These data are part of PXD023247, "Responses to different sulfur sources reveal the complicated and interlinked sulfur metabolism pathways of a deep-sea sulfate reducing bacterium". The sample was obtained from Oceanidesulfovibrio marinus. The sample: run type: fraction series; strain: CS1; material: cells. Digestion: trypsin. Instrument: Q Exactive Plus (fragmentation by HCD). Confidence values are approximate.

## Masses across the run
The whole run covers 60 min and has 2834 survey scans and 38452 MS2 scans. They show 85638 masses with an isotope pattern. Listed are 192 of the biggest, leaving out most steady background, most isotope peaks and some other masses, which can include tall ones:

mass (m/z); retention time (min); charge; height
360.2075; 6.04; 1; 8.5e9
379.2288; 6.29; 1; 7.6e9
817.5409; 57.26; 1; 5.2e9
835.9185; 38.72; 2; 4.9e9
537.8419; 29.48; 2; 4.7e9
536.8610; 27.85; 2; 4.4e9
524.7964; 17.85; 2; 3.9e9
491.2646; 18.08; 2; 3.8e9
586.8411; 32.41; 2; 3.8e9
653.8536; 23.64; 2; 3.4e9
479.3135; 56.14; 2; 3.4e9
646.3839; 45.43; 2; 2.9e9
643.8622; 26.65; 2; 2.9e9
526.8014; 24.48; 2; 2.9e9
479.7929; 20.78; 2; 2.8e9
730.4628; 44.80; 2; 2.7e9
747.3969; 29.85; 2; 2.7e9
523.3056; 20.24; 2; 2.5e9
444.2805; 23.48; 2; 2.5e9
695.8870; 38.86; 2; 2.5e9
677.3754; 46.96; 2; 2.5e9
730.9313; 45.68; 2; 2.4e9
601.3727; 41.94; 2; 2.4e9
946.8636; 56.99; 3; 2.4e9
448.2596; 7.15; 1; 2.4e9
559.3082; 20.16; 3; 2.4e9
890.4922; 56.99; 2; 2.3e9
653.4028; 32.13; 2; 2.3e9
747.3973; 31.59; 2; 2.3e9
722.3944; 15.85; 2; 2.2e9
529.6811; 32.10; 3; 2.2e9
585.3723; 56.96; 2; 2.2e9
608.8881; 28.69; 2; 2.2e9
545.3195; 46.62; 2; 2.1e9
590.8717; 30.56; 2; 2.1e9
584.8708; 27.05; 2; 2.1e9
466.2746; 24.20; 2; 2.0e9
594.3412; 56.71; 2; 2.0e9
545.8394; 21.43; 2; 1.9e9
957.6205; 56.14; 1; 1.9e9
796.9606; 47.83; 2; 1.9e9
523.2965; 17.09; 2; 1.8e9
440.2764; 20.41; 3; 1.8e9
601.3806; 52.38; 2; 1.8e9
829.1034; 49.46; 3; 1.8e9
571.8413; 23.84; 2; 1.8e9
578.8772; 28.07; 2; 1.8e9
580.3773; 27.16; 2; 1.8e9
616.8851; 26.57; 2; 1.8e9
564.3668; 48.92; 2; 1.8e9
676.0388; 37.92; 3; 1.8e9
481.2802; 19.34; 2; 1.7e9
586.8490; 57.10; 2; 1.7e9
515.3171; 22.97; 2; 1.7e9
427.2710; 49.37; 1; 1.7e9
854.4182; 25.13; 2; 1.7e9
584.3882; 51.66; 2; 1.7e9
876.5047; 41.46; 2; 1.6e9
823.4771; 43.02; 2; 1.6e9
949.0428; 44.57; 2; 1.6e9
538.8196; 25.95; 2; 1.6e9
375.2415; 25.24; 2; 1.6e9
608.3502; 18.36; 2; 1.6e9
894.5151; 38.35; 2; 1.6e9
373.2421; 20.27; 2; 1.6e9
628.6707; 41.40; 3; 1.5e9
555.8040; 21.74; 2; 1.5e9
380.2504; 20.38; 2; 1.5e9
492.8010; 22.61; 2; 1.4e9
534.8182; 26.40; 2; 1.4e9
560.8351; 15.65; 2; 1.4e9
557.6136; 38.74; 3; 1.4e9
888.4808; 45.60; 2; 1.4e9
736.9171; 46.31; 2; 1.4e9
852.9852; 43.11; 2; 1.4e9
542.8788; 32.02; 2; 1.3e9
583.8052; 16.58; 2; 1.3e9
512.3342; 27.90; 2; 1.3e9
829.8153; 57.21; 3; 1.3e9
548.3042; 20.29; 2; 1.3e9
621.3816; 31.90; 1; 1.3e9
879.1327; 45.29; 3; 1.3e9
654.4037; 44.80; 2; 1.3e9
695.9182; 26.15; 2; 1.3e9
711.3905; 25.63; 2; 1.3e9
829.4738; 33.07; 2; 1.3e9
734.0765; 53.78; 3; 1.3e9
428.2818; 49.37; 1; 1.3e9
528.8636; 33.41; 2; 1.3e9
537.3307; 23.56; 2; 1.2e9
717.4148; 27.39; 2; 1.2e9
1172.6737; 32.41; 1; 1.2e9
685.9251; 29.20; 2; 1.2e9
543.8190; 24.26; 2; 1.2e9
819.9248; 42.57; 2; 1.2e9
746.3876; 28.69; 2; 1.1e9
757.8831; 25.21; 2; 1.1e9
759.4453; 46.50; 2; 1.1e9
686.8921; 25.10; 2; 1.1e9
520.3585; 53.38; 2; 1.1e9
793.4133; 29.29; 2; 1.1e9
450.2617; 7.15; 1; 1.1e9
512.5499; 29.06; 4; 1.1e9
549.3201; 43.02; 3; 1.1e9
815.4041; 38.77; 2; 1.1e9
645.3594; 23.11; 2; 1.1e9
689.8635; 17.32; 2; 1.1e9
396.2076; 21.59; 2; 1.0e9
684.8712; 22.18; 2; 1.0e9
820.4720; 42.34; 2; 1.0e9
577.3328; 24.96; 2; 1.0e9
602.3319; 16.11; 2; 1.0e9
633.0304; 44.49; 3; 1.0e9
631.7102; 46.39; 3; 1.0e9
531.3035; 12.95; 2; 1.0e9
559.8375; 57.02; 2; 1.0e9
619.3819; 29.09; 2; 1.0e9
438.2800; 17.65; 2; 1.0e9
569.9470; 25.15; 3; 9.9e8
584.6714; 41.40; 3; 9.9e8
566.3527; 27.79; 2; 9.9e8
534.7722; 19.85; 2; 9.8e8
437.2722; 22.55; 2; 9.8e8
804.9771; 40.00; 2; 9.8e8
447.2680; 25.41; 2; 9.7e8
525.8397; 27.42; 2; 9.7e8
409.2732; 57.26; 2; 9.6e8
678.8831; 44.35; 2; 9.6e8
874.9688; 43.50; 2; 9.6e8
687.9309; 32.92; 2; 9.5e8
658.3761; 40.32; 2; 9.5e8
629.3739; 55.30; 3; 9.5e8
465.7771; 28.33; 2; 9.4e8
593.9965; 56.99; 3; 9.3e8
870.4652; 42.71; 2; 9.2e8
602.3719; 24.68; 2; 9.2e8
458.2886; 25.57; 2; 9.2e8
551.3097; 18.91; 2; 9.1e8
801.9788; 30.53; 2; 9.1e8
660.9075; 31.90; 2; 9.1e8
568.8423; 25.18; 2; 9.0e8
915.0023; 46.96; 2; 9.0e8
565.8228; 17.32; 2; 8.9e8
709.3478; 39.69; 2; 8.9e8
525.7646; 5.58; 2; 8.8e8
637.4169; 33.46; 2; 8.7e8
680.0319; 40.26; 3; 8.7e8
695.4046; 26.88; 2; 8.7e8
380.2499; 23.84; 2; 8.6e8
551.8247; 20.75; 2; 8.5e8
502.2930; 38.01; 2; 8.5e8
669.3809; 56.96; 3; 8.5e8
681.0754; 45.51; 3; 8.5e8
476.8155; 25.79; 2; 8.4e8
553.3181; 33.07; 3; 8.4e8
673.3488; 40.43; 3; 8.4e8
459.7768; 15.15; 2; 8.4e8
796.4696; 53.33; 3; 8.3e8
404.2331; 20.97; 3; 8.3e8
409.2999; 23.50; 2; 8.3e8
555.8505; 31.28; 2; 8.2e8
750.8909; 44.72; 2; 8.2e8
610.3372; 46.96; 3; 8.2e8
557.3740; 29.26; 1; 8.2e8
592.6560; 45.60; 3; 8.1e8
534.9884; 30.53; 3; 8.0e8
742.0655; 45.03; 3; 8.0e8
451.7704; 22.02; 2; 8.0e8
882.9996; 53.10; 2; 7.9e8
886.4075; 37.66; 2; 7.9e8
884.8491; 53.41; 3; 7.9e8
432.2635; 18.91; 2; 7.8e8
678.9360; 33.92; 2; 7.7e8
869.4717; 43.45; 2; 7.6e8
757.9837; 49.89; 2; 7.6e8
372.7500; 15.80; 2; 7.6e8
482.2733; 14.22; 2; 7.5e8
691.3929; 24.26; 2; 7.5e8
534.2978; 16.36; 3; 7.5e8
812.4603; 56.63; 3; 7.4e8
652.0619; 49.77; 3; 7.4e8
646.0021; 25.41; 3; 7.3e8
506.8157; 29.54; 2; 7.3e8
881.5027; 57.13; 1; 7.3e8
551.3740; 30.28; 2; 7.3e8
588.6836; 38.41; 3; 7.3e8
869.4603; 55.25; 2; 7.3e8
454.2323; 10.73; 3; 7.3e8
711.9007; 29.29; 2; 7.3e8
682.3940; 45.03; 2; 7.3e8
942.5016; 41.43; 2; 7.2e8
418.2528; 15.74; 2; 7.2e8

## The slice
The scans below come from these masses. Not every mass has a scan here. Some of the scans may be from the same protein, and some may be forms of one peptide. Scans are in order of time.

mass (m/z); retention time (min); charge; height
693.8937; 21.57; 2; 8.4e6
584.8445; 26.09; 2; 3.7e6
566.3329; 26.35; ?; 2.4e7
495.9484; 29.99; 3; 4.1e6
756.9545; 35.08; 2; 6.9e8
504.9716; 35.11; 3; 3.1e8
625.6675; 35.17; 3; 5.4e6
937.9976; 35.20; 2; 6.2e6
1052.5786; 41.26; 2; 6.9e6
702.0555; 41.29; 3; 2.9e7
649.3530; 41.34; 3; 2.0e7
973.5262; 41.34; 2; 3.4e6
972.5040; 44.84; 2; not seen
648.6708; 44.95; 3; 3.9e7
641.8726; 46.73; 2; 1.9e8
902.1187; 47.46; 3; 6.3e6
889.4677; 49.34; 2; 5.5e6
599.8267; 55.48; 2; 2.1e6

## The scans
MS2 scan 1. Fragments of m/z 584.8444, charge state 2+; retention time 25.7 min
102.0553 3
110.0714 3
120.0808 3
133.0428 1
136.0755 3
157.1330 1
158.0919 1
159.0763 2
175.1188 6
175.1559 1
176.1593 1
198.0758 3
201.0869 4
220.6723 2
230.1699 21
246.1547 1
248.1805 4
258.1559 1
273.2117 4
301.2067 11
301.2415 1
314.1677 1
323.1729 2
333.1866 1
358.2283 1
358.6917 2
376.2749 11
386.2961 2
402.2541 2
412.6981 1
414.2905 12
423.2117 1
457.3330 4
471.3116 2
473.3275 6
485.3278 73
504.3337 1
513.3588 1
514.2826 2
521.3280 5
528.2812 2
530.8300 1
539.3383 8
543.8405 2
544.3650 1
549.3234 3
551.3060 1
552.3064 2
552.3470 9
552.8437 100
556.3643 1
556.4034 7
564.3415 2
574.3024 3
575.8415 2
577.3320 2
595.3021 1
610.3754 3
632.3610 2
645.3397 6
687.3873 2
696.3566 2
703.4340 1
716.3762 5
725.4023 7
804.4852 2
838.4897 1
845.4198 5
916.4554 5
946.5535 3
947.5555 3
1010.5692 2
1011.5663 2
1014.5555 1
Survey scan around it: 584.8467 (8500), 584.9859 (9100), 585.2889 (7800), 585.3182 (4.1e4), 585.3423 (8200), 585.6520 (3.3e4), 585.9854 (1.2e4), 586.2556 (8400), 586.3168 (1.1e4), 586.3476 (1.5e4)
Putative IDs: unassigned

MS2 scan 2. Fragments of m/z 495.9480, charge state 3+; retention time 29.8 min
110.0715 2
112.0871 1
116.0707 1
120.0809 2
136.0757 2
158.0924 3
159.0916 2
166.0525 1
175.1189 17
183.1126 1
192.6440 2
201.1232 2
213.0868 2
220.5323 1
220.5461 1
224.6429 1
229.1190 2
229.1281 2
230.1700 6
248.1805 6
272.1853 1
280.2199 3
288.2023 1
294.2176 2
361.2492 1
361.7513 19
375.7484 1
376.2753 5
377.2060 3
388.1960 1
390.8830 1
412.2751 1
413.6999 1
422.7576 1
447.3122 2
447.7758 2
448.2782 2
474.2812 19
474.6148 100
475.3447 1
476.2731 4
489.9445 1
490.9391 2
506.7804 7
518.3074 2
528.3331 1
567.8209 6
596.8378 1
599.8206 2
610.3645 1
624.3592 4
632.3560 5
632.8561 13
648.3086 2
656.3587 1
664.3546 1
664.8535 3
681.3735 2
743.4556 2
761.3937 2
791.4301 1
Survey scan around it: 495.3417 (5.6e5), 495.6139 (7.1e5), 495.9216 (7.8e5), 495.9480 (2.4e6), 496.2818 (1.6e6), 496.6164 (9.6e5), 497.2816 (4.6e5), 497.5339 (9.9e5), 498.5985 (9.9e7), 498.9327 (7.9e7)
Putative IDs:
#1 [+229.1629]-K[+229.1629]YM[+15.9949]DWLR - almost certain, 98%
Protein: Carbohydrate ABC transporter substrate-binding protein (DQK91_16830, A0A6P1ZCR0)
Fragment annotation: 112.0871 -> imm(R-NH3); 136.0757 -> imm(Y); 158.0924 -> y1-NH3; 159.0916 -> imm(W); 175.1189 -> y1; 229.1281 -> y3-NH3++; 230.1700 -> whole tag; 288.2023 -> y2; 294.2176 -> b1++; 375.7484 -> b2++; 474.2812 -> y3; 474.6148 -> p-CH4SO+++; 489.9445 -> p-H2O+++; 506.7804 -> b4++; 599.8206 -> b5++; 656.3587 -> b6++

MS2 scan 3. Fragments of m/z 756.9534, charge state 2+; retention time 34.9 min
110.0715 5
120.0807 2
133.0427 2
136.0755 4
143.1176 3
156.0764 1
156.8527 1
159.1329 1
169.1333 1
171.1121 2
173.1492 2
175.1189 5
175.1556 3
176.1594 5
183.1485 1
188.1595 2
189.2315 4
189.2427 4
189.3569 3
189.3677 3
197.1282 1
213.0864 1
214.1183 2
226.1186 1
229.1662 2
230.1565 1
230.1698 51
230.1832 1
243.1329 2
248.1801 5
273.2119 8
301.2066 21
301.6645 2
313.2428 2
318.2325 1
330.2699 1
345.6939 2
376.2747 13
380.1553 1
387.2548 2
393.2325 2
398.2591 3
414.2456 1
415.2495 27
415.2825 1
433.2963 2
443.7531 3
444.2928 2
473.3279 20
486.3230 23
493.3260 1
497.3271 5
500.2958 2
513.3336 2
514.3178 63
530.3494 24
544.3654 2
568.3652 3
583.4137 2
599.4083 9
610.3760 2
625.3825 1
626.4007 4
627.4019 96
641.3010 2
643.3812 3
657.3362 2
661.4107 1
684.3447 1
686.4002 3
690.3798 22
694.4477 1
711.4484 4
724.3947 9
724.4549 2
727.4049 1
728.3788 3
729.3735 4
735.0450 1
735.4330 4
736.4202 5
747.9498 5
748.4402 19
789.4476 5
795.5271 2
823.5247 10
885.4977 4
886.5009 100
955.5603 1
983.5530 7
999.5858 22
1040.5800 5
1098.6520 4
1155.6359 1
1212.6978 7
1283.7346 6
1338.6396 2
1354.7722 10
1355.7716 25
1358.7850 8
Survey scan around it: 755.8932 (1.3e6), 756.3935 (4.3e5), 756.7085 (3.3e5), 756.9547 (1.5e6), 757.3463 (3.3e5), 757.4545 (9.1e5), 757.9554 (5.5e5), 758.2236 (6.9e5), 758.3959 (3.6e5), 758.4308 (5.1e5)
Putative IDs:
#1 [+229.1629]-ANVLPVC[+57.0215]GPK[+229.1629] - almost certain, 99%
Protein: Carbohydrate ABC transporter substrate-binding protein (DQK91_16830, A0A6P1ZCR0)
Fragment annotation: 133.0427 -> imm(C(cam)); 169.1333 -> internal PV-CO; 197.1282 -> internal PV; 214.1183 -> internal NV; 230.1698 -> whole tag; 273.2119 -> a1; 301.2066 -> b1; 376.2747 -> y1; 387.2548 -> a2; 415.2495 -> b2; 443.7531 -> y6++; 473.3279 -> y2; 486.3230 -> a3; 500.2958 -> y7++; 514.3178 -> b3; 530.3494 -> y3; 599.4083 -> a4; 610.3760 -> b4-NH3; 627.4019 -> b4; 690.3798 -> y4; 724.4549 -> b5; 747.9498 -> p-H2O++; 748.4402 -> p-NH3++; 789.4476 -> y5; 795.5271 -> a6; 823.5247 -> b6; 886.5009 -> y6; 955.5603 -> a7; 983.5530 -> b7; 999.5858 -> y7; 1040.5800 -> b8; 1098.6520 -> y8; 1212.6978 -> y9

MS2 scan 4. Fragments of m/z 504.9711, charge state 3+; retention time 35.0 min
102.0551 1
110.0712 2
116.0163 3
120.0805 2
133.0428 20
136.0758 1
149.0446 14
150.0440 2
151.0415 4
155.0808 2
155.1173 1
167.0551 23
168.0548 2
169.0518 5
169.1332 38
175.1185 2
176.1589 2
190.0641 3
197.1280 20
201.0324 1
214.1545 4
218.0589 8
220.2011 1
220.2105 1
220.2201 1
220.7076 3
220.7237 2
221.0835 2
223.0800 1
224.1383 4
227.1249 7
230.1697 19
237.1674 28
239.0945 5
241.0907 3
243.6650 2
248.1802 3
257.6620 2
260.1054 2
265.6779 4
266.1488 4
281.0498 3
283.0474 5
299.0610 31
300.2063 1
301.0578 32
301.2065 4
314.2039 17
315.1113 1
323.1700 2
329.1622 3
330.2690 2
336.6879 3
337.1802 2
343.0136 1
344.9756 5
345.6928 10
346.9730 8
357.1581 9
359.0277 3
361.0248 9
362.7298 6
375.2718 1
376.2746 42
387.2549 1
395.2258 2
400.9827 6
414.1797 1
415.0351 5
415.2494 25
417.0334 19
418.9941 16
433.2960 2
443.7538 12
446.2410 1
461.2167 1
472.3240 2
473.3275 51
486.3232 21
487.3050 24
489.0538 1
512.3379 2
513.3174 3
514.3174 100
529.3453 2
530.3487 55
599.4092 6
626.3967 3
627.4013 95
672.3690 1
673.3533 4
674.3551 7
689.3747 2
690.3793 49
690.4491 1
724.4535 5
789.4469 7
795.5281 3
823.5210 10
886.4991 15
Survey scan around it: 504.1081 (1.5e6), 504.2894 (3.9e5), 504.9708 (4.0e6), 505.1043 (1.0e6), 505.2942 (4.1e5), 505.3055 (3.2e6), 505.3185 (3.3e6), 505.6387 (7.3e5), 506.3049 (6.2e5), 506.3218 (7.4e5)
The same neutral mass as scan 3, in a different charge state and at about the same time. Recurring here: scan 3's b6, y1, y2, y3, y4, y5, y6 and y6++.
Putative IDs:
#1 [+229.1629]-ANVLPVC[+57.0215]GPK[+229.1629] - almost certain, 99%
Protein: Carbohydrate ABC transporter substrate-binding protein (DQK91_16830, A0A6P1ZCR0)
Fragment annotation: 133.0428 -> imm(C(cam)); 155.0808 -> internal GP; 169.1332 -> internal PV-CO; 190.0641 -> internal C[+57.0215]G-CO; 197.1280 -> internal PV; 218.0589 -> internal C[+57.0215]G; 230.1697 -> whole tag; 237.1674 -> y2++; 260.1054 -> internal VC[+57.0215]; 265.6779 -> y3++; 301.2065 -> b1; 315.1113 -> internal C[+57.0215]GP; 337.1802 -> y4-NH3++; 345.6928 -> y4++; 357.1581 -> internal PVC[+57.0215]; 376.2746 -> y1; 387.2549 -> a2; 395.2258 -> y5++; 414.1797 -> internal PVC[+57.0215]G; 415.2494 -> b2; 443.7538 -> y6++; 473.3275 -> y2; 486.3232 -> a3; 512.3379 -> y3-H2O; 513.3174 -> y3-NH3; 514.3174 -> b3; 530.3487 -> y3; 599.4092 -> a4; 627.4013 -> b4; 672.3690 -> y4-H2O; 673.3533 -> y4-NH3; 690.3793 -> y4; 724.4535 -> b5; 789.4469 -> y5; 795.5281 -> a6; 823.5210 -> b6; 886.4991 -> y6

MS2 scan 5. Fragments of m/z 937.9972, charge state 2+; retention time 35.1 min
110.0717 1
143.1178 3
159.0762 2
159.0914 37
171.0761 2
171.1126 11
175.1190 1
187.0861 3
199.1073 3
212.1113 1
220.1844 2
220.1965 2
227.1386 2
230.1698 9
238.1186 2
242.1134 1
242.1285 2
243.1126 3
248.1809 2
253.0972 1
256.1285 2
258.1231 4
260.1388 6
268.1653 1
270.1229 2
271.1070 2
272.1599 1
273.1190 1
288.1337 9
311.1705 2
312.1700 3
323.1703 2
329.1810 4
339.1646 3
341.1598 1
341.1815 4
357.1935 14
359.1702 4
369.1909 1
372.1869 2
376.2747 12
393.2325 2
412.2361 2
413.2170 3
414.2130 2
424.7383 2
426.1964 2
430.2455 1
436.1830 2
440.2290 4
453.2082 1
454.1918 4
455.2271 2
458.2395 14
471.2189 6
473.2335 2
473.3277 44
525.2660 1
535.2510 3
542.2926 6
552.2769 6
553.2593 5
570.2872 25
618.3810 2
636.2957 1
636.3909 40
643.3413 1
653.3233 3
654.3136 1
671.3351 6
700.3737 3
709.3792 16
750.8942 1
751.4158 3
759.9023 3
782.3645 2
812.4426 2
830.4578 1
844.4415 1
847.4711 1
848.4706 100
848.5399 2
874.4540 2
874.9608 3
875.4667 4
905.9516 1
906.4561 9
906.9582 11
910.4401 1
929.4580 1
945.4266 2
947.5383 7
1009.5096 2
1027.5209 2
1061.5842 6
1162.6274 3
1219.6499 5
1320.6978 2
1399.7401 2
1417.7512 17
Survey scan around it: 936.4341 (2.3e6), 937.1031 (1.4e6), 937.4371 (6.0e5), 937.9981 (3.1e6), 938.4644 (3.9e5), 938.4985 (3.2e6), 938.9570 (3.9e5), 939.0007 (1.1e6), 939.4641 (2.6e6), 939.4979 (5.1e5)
Putative IDs:
#1 VAWTPTGTNVPDYPK[+229.1629] - almost certain, 99%
Protein: Carbohydrate ABC transporter substrate-binding protein (DQK91_16830, A0A6P1ZCR0)
Fragment annotation: 143.1178 -> a2; 159.0762 -> internal TG; 159.0914 -> imm(W); 171.1126 -> b2; 199.1073 -> internal TP; 230.1698 -> whole tag; 238.1186 -> internal PTG-H2O; 256.1285 -> internal PTG; 258.1231 -> internal AW; 260.1388 -> internal WT-CO; 270.1229 -> internal WT-H2O; 273.1190 -> internal GTN; 288.1337 -> internal WT; 311.1705 -> internal NVP; 341.1598 -> internal AWT-H2O; 357.1935 -> b3; 359.1702 -> internal AWT; 372.1869 -> internal GTNV; 376.2747 -> y1; 426.1964 -> internal NVPD; 430.2455 -> a4; 440.2290 -> b4-H2O; 458.2395 -> b4; 471.2189 -> internal PTGTN; 473.3277 -> y2; 570.2872 -> internal PTGTNV; 618.3810 -> y3-H2O; 636.3909 -> y3; 700.3737 -> y11-H2O++; 709.3792 -> y11++; 750.8942 -> y12-H2O++; 751.4158 -> y4; 759.9023 -> y12++; 830.4578 -> y5-H2O; 848.4706 -> y5; 910.4401 -> b9-H2O; 947.5383 -> y6; 1009.5096 -> b10-H2O; 1027.5209 -> b10; 1061.5842 -> y7; 1162.6274 -> y8; 1219.6499 -> y9; 1320.6978 -> y10; 1399.7401 -> y11-H2O; 1417.7512 -> y11

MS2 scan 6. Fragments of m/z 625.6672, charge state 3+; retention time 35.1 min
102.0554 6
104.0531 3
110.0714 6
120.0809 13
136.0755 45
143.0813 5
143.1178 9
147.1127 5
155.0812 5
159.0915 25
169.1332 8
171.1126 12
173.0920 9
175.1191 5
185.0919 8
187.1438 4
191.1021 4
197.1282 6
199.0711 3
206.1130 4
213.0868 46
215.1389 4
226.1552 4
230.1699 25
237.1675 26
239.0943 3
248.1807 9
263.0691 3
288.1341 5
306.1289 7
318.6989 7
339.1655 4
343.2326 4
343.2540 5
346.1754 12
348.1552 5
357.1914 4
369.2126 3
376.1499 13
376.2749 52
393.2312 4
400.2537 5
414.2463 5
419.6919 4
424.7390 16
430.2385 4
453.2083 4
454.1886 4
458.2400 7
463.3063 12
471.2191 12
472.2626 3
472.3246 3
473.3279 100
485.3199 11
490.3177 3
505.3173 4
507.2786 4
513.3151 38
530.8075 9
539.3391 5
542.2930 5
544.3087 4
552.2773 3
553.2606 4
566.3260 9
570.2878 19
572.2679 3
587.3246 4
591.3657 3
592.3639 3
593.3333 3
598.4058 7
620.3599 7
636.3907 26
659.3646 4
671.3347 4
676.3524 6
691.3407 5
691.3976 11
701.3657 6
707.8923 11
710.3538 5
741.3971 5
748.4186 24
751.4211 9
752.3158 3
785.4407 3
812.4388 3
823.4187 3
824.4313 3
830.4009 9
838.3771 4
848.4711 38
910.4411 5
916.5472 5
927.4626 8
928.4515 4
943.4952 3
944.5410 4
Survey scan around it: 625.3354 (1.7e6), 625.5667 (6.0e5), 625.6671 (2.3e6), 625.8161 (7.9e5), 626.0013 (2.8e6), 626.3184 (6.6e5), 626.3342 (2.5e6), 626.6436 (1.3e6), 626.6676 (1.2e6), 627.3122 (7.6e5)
Same neutral mass as scan 5, in a different charge state and at about the same time. Shared peaks include scan 5's b2, b3, b4, y1, y2, y3, y4 and y5.
Putative IDs:
#1 VAWTPTGTNVPDYPK[+229.1629] - almost certain, 99%
Protein: Carbohydrate ABC transporter substrate-binding protein (DQK91_16830, A0A6P1ZCR0)
Fragment annotation: 136.0755 -> imm(Y); 143.1178 -> a2; 159.0915 -> imm(W); 171.1126 -> b2; 230.1699 -> whole tag; 237.1675 -> y2++; 318.6989 -> y3++; 357.1914 -> b3; 376.1499 -> internal PDY; 376.2749 -> y1; 424.7390 -> y5++; 458.2400 -> b4; 471.2191 -> internal PTGTN; 473.3279 -> y2; 570.2878 -> internal PTGTNV; 636.3907 -> y3; 751.4211 -> y4; 848.4711 -> y5; 910.4411 -> b9-H2O; 928.4515 -> b9

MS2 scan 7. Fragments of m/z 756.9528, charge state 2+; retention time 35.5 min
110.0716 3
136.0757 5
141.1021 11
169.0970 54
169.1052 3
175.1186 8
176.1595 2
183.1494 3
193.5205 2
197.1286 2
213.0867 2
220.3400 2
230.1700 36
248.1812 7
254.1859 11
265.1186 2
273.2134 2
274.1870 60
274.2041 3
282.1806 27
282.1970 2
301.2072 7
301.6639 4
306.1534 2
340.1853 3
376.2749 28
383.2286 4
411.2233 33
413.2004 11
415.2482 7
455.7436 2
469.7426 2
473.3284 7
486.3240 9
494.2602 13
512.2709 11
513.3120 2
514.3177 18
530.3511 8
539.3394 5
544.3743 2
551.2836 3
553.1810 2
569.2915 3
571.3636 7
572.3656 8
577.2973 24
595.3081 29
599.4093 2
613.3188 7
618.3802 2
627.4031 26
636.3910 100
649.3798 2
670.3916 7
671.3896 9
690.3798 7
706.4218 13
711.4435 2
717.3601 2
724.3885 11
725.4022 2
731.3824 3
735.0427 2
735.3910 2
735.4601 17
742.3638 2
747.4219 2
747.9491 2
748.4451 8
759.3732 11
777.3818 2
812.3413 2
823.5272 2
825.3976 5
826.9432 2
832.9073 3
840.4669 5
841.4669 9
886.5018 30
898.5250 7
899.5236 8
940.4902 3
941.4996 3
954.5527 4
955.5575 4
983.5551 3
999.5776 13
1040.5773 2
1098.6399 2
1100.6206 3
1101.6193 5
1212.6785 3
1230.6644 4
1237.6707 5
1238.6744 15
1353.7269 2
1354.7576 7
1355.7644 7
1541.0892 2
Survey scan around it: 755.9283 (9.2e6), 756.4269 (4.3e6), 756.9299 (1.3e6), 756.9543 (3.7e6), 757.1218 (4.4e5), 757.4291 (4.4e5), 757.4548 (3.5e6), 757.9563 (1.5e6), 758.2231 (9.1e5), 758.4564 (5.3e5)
The same neutral mass as scan 4, at another charge. Shared peaks include that scan's b3, b4, b6, y1, y2, y3, y4 and y6.
Putative IDs:
#1 [+229.1629]-ANVLPVC[+57.0215]GPK[+229.1629] - almost certain, 99%
Protein: Carbohydrate ABC transporter substrate-binding protein (DQK91_16830, A0A6P1ZCR0)
Fragment annotation: 230.1700 -> whole tag; 273.2134 -> a1; 301.2072 -> b1; 376.2749 -> y1; 415.2482 -> b2; 473.3284 -> y2; 486.3240 -> a3; 514.3177 -> b3; 530.3511 -> y3; 599.4093 -> a4; 627.4031 -> b4; 690.3798 -> y4; 747.9491 -> p-H2O++; 748.4451 -> p-NH3++; 823.5272 -> b6; 886.5018 -> y6; 955.5575 -> a7; 983.5551 -> b7; 999.5776 -> y7; 1040.5773 -> b8

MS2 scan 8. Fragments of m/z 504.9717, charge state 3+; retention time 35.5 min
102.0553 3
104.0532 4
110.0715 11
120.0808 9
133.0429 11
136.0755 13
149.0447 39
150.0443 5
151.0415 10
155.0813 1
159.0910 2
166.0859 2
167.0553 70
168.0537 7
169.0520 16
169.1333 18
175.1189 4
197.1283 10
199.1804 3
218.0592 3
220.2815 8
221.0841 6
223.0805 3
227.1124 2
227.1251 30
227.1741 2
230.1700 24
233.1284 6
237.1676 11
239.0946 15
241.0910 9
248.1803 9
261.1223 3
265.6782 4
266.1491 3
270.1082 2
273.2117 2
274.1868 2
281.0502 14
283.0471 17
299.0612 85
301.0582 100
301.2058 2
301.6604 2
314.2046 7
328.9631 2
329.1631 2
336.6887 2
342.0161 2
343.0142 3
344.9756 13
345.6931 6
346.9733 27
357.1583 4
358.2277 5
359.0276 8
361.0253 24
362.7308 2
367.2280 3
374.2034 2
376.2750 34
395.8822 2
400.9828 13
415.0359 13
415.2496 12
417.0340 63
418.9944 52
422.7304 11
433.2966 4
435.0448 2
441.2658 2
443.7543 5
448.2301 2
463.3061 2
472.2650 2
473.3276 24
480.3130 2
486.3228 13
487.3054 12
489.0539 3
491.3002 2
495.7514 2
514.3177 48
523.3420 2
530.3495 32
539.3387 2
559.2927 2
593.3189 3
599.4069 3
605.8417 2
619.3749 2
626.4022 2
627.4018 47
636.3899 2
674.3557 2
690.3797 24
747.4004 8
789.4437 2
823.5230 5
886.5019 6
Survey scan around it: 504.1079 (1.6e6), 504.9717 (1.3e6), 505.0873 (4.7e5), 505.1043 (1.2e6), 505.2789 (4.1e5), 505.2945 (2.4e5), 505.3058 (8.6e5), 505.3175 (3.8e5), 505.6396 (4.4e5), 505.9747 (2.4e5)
The same neutral mass as scan 3, in a different charge state. Shared peaks include scan 3's b6, y1, y2, y3, y4, y5, y6 and y6++.
Putative IDs:
#1 [+229.1629]-ANVLPVC[+57.0215]GPK[+229.1629] - almost certain, 99%
Protein: Carbohydrate ABC transporter substrate-binding protein (DQK91_16830, A0A6P1ZCR0)
Fragment annotation: 133.0429 -> imm(C(cam)); 230.1700 -> whole tag; 237.1676 -> y2++; 265.6782 -> y3++; 273.2117 -> a1; 301.2058 -> b1; 345.6931 -> y4++; 357.1583 -> internal PVC[+57.0215]; 376.2750 -> y1; 415.2496 -> b2; 443.7543 -> y6++; 473.3276 -> y2; 486.3228 -> a3; 514.3177 -> b3; 530.3495 -> y3; 599.4069 -> a4; 627.4018 -> b4; 690.3797 -> y4; 789.4437 -> y5; 823.5230 -> b6; 886.5019 -> y6

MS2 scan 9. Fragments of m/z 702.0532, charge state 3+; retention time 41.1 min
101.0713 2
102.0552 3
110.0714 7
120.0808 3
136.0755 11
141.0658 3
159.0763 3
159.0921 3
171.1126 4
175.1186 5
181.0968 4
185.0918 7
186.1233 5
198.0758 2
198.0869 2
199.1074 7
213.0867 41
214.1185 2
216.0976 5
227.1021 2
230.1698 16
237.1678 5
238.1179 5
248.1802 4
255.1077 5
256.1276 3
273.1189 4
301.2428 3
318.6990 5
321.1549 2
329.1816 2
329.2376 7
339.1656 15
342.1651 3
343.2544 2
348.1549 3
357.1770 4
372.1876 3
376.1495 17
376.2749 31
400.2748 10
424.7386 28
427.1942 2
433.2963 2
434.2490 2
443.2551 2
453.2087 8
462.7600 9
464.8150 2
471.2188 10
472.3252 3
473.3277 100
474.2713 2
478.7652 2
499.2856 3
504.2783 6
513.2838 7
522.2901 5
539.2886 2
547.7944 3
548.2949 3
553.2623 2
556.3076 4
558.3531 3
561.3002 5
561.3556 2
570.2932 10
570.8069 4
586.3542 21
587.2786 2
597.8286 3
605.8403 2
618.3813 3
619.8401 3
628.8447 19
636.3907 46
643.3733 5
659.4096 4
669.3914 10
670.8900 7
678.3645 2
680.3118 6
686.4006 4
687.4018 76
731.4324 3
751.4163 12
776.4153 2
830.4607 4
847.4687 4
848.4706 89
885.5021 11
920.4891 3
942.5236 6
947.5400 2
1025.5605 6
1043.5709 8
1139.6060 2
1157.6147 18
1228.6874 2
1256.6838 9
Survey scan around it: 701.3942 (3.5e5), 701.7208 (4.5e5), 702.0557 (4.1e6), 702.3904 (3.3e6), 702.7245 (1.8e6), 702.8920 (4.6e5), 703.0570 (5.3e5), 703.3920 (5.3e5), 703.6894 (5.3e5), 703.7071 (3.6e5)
Relative to scan 5, the neutral mass is about 229.16 Da heavier. Recurring here: that scan's y1, y2, y3, y4, y5 and y6. Shifted by that mass: scan 5's b2 to 400.2748, b3 to 586.3542, b4 to 687.4018, b10 to 1256.6838.
Putative IDs:
#1 [+229.1629]-VAWTPTGTNVPDYPK[+229.1629] - almost certain, 99%
Protein: Carbohydrate ABC transporter substrate-binding protein (DQK91_16830, A0A6P1ZCR0)
Fragment annotation: 136.0755 -> imm(Y); 141.0658 -> internal TG-H2O; 159.0763 -> internal TG; 159.0921 -> imm(W); 171.1126 -> internal TP-CO; 181.0968 -> internal TP-H2O; 185.0918 -> internal PD-CO; 186.1233 -> internal NV-CO; 198.0869 -> internal TN-H2O; 199.1074 -> internal TP; 213.0867 -> internal PD; 214.1185 -> internal NV; 216.0976 -> internal TN; 230.1698 -> whole tag; 237.1678 -> y2++; 238.1179 -> internal PTG-H2O; 255.1077 -> internal GTN-H2O; 256.1276 -> internal PTG; 273.1189 -> internal GTN; 301.2428 -> a1; 318.6990 -> y3++; 329.2376 -> b1; 357.1770 -> internal TPTG; 372.1876 -> internal GTNV; 376.1495 -> internal PDY; 376.2749 -> y1; 400.2748 -> b2; 424.7386 -> y5++; 471.2188 -> internal PTGTN; 473.3277 -> y2; 474.2713 -> y6++; 522.2901 -> y7-H2O++; 586.3542 -> b3; 618.3813 -> y3-H2O; 636.3907 -> y3; 659.4096 -> a4; 669.3914 -> b4-H2O; 687.4018 -> b4; 751.4163 -> y4; 830.4607 -> y5-H2O; 848.4706 -> y5; 885.5021 -> b6; 942.5236 -> b7; 947.5400 -> y6; 1025.5605 -> b8-H2O; 1043.5709 -> b8; 1139.6060 -> b9-H2O; 1157.6147 -> b9; 1228.6874 -> a10; 1256.6838 -> b10

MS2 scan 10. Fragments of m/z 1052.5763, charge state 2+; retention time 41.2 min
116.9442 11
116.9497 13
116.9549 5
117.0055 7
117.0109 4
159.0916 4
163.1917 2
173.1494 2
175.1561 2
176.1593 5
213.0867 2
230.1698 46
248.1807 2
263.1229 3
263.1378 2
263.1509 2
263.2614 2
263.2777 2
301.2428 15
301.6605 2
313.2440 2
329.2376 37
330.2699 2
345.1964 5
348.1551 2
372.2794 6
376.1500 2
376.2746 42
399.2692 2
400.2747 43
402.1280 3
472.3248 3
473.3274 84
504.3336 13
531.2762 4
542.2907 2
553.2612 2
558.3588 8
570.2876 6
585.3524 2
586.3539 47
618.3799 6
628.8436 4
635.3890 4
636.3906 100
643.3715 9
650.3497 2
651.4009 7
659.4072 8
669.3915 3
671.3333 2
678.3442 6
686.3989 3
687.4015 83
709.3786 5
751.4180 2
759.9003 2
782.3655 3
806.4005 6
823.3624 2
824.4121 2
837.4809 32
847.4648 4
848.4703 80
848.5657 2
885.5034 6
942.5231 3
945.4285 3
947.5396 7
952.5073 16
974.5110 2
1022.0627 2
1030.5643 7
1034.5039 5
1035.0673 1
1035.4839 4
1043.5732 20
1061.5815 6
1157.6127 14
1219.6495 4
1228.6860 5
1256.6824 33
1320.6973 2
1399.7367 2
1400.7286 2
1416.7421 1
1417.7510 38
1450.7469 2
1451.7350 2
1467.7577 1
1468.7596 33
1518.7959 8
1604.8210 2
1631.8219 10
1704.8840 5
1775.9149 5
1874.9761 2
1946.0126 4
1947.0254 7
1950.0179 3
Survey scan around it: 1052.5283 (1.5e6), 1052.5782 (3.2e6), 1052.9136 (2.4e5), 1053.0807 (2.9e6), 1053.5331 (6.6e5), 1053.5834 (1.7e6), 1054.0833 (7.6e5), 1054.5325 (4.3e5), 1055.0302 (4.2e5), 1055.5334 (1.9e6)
Same neutral mass as scan 9, in a different charge state and at about the same time. The peaks in common include that scan's b9, b10, y1, y2, y3, y4, y5 and y6.
Putative IDs:
#1 [+229.1629]-VAWTPTGTNVPDYPK[+229.1629] - almost certain, 99%
Protein: Carbohydrate ABC transporter substrate-binding protein (DQK91_16830, A0A6P1ZCR0)
Fragment annotation: 159.0916 -> imm(W); 213.0867 -> internal PD; 230.1698 -> whole tag; 301.2428 -> a1; 329.2376 -> b1; 372.2794 -> a2; 376.1500 -> internal PDY; 376.2746 -> y1; 400.2747 -> b2; 473.3274 -> y2; 558.3588 -> a3; 570.2876 -> internal PTGTNV; 586.3539 -> b3; 618.3799 -> y3-H2O; 636.3906 -> y3; 659.4072 -> a4; 669.3915 -> b4-H2O; 687.4015 -> b4; 709.3786 -> y11++; 751.4180 -> y4; 759.9003 -> y12++; 848.4703 -> y5; 885.5034 -> b6; 942.5231 -> b7; 947.5396 -> y6; 1043.5732 -> b8; 1061.5815 -> y7; 1157.6127 -> b9; 1219.6495 -> y9; 1228.6860 -> a10; 1256.6824 -> b10; 1320.6973 -> y10; 1399.7367 -> y11-H2O; 1400.7286 -> y11-NH3; 1417.7510 -> y11; 1450.7469 -> b12-H2O; 1451.7350 -> b12-NH3; 1468.7596 -> b12; 1518.7959 -> y12; 1631.8219 -> b13; 1704.8840 -> y13; 1775.9149 -> y14

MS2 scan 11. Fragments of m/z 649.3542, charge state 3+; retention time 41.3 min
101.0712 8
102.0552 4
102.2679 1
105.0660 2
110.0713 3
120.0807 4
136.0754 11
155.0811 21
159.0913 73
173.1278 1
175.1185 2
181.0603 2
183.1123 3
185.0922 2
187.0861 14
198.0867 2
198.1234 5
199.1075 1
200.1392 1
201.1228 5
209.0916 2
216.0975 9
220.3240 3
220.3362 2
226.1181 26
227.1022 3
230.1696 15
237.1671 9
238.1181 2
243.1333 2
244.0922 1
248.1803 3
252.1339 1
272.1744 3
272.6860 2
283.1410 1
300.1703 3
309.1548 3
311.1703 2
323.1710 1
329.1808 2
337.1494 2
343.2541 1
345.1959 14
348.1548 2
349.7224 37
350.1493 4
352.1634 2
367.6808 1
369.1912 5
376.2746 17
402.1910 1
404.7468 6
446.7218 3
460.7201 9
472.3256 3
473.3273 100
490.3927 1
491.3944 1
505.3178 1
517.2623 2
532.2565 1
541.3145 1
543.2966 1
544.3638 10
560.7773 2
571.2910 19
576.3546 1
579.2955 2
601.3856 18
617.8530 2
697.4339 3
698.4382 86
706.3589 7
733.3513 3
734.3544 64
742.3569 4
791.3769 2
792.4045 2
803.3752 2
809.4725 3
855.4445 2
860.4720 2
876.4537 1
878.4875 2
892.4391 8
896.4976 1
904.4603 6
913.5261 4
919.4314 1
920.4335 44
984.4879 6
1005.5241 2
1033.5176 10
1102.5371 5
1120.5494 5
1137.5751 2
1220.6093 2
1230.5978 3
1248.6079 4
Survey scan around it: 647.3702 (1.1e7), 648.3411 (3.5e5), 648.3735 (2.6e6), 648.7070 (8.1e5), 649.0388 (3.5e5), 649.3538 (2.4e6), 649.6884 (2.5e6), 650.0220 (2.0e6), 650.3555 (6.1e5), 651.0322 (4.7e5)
Putative IDs:
#1 [+229.1629]-DPEYWLSQPGAPK[+229.1629] - almost certain, 99%
Protein: Carbohydrate ABC transporter substrate-binding protein (DQK91_16830, A0A6P1ZCR0)
Fragment annotation: 101.0712 -> imm(Q); 102.0552 -> imm(E); 136.0754 -> imm(Y); 155.0811 -> internal PG; 159.0913 -> imm(W); 173.1278 -> internal LS-CO; 183.1123 -> internal LS-H2O; 198.0867 -> internal SQ-H2O; 198.1234 -> internal QP-CO; 199.1075 -> internal PE-CO; 201.1228 -> internal LS; 209.0916 -> internal PE-H2O; 216.0975 -> internal SQ; 226.1181 -> internal QP; 227.1022 -> internal PE; 230.1696 -> whole tag; 237.1671 -> y2++; 272.1744 -> internal WL-CO; 272.6860 -> y3++; 283.1410 -> internal QPG; 300.1703 -> internal WL; 311.1703 -> internal LSQ-H2O; 323.1710 -> internal PGAP; 329.1808 -> internal LSQ; 345.1959 -> b1; 349.7224 -> y5++; 350.1493 -> internal YW; 376.2746 -> y1; 473.3273 -> y2; 543.2966 -> a3; 544.3638 -> y3; 571.2910 -> b3; 601.3856 -> y4; 698.4382 -> y5; 706.3589 -> a4; 734.3544 -> b4; 809.4725 -> y6-NH3; 892.4391 -> a5; 896.4976 -> y7-NH3; 913.5261 -> y7; 920.4335 -> b5; 1005.5241 -> a6; 1033.5176 -> b6; 1102.5371 -> b7-H2O; 1120.5494 -> b7; 1220.6093 -> a8; 1230.5978 -> b8-H2O; 1248.6079 -> b8

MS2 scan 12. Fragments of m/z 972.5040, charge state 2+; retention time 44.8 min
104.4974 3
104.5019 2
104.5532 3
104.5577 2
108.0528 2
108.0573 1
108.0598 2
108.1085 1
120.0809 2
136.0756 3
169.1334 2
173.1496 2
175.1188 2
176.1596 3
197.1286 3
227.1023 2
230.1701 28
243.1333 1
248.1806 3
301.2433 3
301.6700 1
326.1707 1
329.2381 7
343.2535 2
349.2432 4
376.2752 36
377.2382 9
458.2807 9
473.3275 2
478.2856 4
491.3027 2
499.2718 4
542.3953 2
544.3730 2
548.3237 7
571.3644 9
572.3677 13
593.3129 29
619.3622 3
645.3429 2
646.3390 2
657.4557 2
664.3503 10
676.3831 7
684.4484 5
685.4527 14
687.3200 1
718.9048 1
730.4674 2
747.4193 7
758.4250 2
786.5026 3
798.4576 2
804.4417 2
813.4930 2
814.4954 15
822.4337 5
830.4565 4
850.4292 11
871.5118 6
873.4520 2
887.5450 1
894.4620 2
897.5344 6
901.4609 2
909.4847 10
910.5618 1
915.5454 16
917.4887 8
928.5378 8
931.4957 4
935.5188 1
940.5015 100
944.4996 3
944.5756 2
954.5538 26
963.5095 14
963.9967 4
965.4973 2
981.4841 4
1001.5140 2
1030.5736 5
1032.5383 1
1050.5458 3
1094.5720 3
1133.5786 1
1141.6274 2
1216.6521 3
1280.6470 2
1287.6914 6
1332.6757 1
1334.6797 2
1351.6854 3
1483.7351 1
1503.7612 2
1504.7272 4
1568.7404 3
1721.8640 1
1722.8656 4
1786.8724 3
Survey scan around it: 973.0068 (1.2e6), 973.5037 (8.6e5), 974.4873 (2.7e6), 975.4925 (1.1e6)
Putative IDs:
#1 [+229.1629]-FTDAWLSM[+15.9949]AGAGDK[+229.1629] - almost certain, 99%
Protein: Carbohydrate ABC transporter substrate-binding protein (DQK91_16830, A0A6P1ZCR0)
Fragment annotation: 120.0809 -> imm(F); 230.1701 -> whole tag; 349.2432 -> a1; 376.2752 -> y1; 377.2382 -> b1; 478.2856 -> b2; 491.3027 -> y2; 548.3237 -> y3; 593.3129 -> b3; 619.3622 -> y4; 646.3390 -> b4-H2O; 664.3503 -> b4; 676.3831 -> y5; 747.4193 -> y6; 822.4337 -> a5; 830.4565 -> y7-CH4SO; 850.4292 -> b5; 894.4620 -> y7; 917.4887 -> y8-CH4SO; 935.5188 -> a6; 940.5015 -> p-CH4SO++; 963.5095 -> b6; 981.4841 -> y8; 1030.5736 -> y9-CH4SO; 1032.5383 -> b7-H2O; 1050.5458 -> b7; 1094.5720 -> y9; 1133.5786 -> b8-CH4SO; 1216.6521 -> y10-CH4SO; 1280.6470 -> y10; 1287.6914 -> y11-CH4SO; 1332.6757 -> b11-CH4SO; 1351.6854 -> y11; 1503.7612 -> y13-CH4SO; 1504.7272 -> b13-CH4SO

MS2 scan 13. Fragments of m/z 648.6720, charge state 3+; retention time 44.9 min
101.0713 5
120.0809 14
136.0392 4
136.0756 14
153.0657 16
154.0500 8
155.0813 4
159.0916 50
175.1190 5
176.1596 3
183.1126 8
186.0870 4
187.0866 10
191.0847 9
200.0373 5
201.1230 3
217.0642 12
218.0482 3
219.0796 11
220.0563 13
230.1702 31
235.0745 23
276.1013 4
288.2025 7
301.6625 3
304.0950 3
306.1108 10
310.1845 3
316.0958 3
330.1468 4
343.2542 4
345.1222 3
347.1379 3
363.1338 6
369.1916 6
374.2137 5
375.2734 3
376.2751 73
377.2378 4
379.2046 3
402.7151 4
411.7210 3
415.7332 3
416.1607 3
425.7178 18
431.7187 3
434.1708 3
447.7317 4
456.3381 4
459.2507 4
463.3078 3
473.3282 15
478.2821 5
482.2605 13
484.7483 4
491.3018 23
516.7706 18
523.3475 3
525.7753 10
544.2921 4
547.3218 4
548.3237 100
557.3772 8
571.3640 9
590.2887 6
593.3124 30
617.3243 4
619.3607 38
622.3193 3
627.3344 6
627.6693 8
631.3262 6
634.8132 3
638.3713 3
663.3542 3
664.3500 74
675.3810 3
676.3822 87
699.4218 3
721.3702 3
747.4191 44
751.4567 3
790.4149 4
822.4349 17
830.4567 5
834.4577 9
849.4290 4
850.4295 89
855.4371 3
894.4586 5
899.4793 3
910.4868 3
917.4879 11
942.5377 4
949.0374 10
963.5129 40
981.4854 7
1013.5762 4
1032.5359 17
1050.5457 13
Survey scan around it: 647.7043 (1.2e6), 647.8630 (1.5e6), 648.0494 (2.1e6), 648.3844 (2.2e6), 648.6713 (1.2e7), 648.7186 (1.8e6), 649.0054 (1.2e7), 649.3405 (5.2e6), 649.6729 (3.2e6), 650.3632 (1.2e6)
The same neutral mass as scan 12, at another charge and at about the same time. Shared peaks include that scan's y1, y2, y3, y4, y5, y6, y7 and y8.
Putative IDs:
#1 [+229.1629]-FTDAWLSM[+15.9949]AGAGDK[+229.1629] - almost certain, 99%
Protein: Carbohydrate ABC transporter substrate-binding protein (DQK91_16830, A0A6P1ZCR0)
Fragment annotation: 120.0809 -> imm(F); 159.0916 -> imm(W); 183.1126 -> internal LS-H2O; 186.0870 -> internal GAG; 191.0847 -> internal M[+15.9949]A-CO; 201.1230 -> internal LS; 217.0642 -> internal SM[+15.9949]-H2O; 219.0796 -> internal M[+15.9949]A; 230.1702 -> whole tag; 235.0745 -> internal SM[+15.9949]; 276.1013 -> internal M[+15.9949]AG; 306.1108 -> internal SM[+15.9949]A; 310.1845 -> y4++; 347.1379 -> internal M[+15.9949]AGA; 363.1338 -> internal SM[+15.9949]AG; 374.2137 -> y6++; 376.2751 -> y1; 377.2378 -> b1; 415.7332 -> y7-CH4SO++; 447.7317 -> y7++; 478.2821 -> b2; 491.3018 -> y2; 548.3237 -> y3; 593.3124 -> b3; 619.3607 -> y4; 627.3344 -> p-CH4SO+++; 627.6693 -> p-CH4SO+++ 13C; 664.3500 -> b4; 676.3822 -> y5; 747.4191 -> y6; 822.4349 -> a5; 830.4567 -> y7-CH4SO; 850.4295 -> b5; 894.4586 -> y7; 917.4879 -> y8-CH4SO; 963.5129 -> b6; 981.4854 -> y8; 1032.5359 -> b7-H2O; 1050.5457 -> b7

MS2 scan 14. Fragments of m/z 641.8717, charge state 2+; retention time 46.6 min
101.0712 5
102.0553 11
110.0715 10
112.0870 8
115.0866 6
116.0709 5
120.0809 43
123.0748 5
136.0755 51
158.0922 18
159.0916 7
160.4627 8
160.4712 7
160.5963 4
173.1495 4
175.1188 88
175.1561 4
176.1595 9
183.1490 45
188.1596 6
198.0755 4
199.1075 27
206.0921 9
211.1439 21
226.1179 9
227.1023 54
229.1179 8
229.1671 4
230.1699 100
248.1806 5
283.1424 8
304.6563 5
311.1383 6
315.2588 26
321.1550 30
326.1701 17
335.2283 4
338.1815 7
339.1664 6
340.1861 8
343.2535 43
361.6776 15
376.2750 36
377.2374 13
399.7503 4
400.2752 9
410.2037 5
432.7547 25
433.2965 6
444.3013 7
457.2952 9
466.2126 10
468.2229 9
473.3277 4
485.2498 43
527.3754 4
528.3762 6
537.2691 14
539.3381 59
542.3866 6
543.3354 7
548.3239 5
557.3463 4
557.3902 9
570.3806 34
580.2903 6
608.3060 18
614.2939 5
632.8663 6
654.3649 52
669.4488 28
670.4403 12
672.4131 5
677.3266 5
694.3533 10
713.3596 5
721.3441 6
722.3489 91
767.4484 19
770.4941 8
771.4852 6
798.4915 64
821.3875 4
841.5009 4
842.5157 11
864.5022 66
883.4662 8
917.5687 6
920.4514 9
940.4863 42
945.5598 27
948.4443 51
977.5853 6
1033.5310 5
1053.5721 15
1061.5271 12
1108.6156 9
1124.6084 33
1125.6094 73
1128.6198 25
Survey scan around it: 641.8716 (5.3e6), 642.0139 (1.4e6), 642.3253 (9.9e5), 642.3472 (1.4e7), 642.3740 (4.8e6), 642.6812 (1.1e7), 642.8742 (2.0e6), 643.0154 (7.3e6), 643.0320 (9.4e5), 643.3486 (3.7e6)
Putative IDs:
#1 [+229.1629]-LGGLVEFYR - almost certain, 99%
Protein: Carbohydrate ABC transporter substrate-binding protein (DQK91_16830, A0A6P1ZCR0)
Fragment annotation: 102.0553 -> imm(E); 112.0870 -> imm(R-NH3); 120.0809 -> imm(F); 136.0755 -> imm(Y); 158.0922 -> y1-NH3; 175.1188 -> y1; 230.1699 -> whole tag; 315.2588 -> a1; 321.1550 -> y2-NH3; 338.1815 -> y2; 343.2535 -> b1; 400.2752 -> b2; 457.2952 -> b3; 468.2229 -> y3-NH3; 485.2498 -> y3; 542.3866 -> a4; 570.3806 -> b4; 614.2939 -> y4; 632.8663 -> p-H2O++; 669.4488 -> b5; 713.3596 -> y5; 770.4941 -> a6; 798.4915 -> b6; 883.4662 -> y7; 917.5687 -> a7; 940.4863 -> y8; 945.5598 -> b7; 1108.6156 -> b8
Probable co-eluting peptide: [+229.1629]-FC[+57.0215]ANPELPLDYK[+229.1629]/3 at m/z 642.35, with 376.2750 -> y1; 537.2691 -> b2; 539.3381 -> y2; 608.3060 -> b3; 654.3649 -> y3; 722.3489 -> b4; 767.4484 -> y4; 864.5022 -> y5; 948.4443 -> b6; 977.5853 -> y6; 1061.5271 -> b7

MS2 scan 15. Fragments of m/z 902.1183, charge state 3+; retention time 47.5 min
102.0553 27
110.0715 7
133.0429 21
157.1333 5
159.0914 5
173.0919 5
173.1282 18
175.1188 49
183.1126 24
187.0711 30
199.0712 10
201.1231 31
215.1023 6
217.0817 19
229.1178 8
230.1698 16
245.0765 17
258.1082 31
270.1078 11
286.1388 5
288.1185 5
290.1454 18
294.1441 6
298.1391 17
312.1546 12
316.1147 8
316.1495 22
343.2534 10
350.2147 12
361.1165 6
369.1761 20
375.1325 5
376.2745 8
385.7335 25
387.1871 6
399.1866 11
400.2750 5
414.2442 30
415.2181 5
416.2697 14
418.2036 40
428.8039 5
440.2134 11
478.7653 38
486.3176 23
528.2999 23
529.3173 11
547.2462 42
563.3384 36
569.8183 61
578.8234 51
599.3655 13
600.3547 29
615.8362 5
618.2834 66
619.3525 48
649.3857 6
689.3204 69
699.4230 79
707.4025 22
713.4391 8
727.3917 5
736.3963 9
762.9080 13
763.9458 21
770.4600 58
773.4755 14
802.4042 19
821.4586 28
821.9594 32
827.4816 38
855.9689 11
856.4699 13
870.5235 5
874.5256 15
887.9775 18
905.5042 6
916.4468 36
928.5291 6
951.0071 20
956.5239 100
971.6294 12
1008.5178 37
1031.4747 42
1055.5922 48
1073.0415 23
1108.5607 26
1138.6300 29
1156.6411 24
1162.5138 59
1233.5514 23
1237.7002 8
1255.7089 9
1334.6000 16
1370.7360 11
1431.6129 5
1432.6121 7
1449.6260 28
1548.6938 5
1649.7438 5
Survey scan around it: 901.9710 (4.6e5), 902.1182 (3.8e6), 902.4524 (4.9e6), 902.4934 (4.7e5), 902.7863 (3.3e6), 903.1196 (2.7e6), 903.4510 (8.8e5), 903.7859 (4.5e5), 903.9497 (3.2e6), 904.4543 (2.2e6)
Putative IDs:
#1 [+229.1629]-IGEAVAGEVTVDTAMDNLAAEQDR - almost certain, 99%
Protein: Carbohydrate ABC transporter substrate-binding protein (DQK91_16830, A0A6P1ZCR0)
Fragment annotation: 102.0553 -> imm(E); 173.0919 -> internal TA; 173.1282 -> internal VT-CO; 175.1188 -> y1; 183.1126 -> internal VT-H2O; 187.0711 -> internal GE; 199.0712 -> internal DT-H2O; 201.1231 -> internal VT; 215.1023 -> internal VD; 217.0817 -> internal DT; 229.1178 -> internal EV; 230.1698 -> whole tag; 258.1082 -> internal EQ; 270.1078 -> internal DTA-H2O; 286.1388 -> internal GEV; 288.1185 -> internal DTA; 290.1454 -> y2; 298.1391 -> internal TVD-H2O; 316.1495 -> internal TVD; 343.2534 -> b1; 361.1165 -> internal MDN; 387.1871 -> internal GEVT; 400.2750 -> b2; 415.2181 -> internal VTVD; 418.2036 -> y3; 529.3173 -> b3; 547.2462 -> y4; 600.3547 -> b4; 618.2834 -> y5; 689.3204 -> y6; 699.4230 -> b5; 770.4600 -> b6; 802.4042 -> y7; 827.4816 -> b7; 916.4468 -> y8; 928.5291 -> a8; 956.5239 -> b8; 1031.4747 -> y9; 1055.5922 -> b9; 1138.6300 -> b10-H2O; 1156.6411 -> b10; 1162.5138 -> y10; 1233.5514 -> y11; 1237.7002 -> b11-H2O; 1255.7089 -> b11; 1334.6000 -> y12; 1370.7360 -> b12; 1431.6129 -> y13-H2O; 1432.6121 -> y13-NH3; 1449.6260 -> y13; 1548.6938 -> y14; 1649.7438 -> y15

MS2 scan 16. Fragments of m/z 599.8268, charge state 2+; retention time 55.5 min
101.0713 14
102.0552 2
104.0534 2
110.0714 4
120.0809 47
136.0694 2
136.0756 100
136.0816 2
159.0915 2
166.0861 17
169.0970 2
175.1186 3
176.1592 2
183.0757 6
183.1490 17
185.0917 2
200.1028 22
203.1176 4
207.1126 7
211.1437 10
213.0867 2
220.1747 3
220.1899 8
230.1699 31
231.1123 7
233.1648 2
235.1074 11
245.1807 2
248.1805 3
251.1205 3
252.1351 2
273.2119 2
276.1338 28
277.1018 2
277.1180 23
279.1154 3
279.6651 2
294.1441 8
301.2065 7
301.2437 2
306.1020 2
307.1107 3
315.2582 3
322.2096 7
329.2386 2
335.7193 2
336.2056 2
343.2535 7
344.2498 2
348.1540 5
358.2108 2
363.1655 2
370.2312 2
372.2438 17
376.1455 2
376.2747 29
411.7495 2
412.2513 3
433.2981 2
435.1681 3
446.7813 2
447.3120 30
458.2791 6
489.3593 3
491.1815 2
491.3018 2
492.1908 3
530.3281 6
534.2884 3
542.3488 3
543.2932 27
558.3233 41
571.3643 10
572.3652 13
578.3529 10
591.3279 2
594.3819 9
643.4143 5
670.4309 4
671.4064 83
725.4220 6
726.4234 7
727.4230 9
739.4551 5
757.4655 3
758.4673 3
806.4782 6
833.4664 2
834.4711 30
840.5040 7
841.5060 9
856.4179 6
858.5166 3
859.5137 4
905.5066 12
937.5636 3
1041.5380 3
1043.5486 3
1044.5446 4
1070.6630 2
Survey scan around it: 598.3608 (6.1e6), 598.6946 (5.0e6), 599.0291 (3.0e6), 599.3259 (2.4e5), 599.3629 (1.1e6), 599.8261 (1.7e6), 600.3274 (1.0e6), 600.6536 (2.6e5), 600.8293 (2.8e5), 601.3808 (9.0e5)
Putative IDs:
#1 [+229.1629]-AAWLYAQF - almost certain, 99%
Protein: Carbohydrate ABC transporter substrate-binding protein (DQK91_16830, A0A6P1ZCR0)
Fragment annotation: 101.0713 -> imm(Q); 120.0809 -> imm(F); 136.0756 -> imm(Y); 159.0915 -> imm(W); 166.0861 -> y1; 200.1028 -> internal AQ; 207.1126 -> internal YA-CO; 230.1699 -> whole tag; 235.1074 -> internal YA; 273.2119 -> a1; 276.1338 -> y2-H2O; 277.1180 -> y2-NH3; 294.1441 -> y2; 301.2065 -> b1; 344.2498 -> a2; 348.1540 -> y3-NH3; 363.1655 -> internal YAQ; 372.2438 -> b2; 530.3281 -> a3; 558.3233 -> b3; 643.4143 -> a4; 671.4064 -> b4; 806.4782 -> a5; 834.4711 -> b5; 905.5066 -> b6

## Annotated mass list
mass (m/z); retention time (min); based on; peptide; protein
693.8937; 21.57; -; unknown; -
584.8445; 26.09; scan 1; unknown; -
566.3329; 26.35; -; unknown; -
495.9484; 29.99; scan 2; [+229.1629]-K[+229.1629]YM[+15.9949]DWLR; Carbohydrate ABC transporter substrate-binding protein (A0A6P1ZCR0)
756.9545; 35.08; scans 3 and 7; [+229.1629]-ANVLPVC[+57.0215]GPK[+229.1629]; Carbohydrate ABC transporter substrate-binding protein (A0A6P1ZCR0)
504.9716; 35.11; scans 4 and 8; [+229.1629]-ANVLPVC[+57.0215]GPK[+229.1629]; Carbohydrate ABC transporter substrate-binding protein (A0A6P1ZCR0)
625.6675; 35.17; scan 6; VAWTPTGTNVPDYPK[+229.1629]; Carbohydrate ABC transporter substrate-binding protein (A0A6P1ZCR0)
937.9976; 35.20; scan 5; VAWTPTGTNVPDYPK[+229.1629]; Carbohydrate ABC transporter substrate-binding protein (A0A6P1ZCR0)
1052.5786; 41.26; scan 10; [+229.1629]-VAWTPTGTNVPDYPK[+229.1629]; Carbohydrate ABC transporter substrate-binding protein (A0A6P1ZCR0)
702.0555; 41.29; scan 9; [+229.1629]-VAWTPTGTNVPDYPK[+229.1629]; Carbohydrate ABC transporter substrate-binding protein (A0A6P1ZCR0)
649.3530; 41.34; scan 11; [+229.1629]-DPEYWLSQPGAPK[+229.1629]; Carbohydrate ABC transporter substrate-binding protein (A0A6P1ZCR0)
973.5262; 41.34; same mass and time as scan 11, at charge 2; [+229.1629]-DPEYWLSQPGAPK[+229.1629]; Carbohydrate ABC transporter substrate-binding protein (A0A6P1ZCR0)
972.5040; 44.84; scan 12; [+229.1629]-FTDAWLSM[+15.9949]AGAGDK[+229.1629]; Carbohydrate ABC transporter substrate-binding protein (A0A6P1ZCR0)
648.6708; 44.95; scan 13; [+229.1629]-FTDAWLSM[+15.9949]AGAGDK[+229.1629]; Carbohydrate ABC transporter substrate-binding protein (A0A6P1ZCR0)
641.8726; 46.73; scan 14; [+229.1629]-LGGLVEFYR; Carbohydrate ABC transporter substrate-binding protein (A0A6P1ZCR0)
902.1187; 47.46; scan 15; [+229.1629]-IGEAVAGEVTVDTAMDNLAAEQDR; Carbohydrate ABC transporter substrate-binding protein (A0A6P1ZCR0)
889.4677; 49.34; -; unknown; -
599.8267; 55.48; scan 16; [+229.1629]-AAWLYAQF; Carbohydrate ABC transporter substrate-binding protein (A0A6P1ZCR0)

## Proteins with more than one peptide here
- Scans 2, 3, 4, 5, 6, 7, 8, 9, 10, 11, 12, 13, 14, 15 and 16: 8 peptides of Carbohydrate ABC transporter substrate-binding protein (DQK91_16830, A0A6P1ZCR0). These scans cover residues 263-276, 318-324, 416-423, 458-466, 471-485, 494-517, 525-534 and 540-552 of its 580 residues.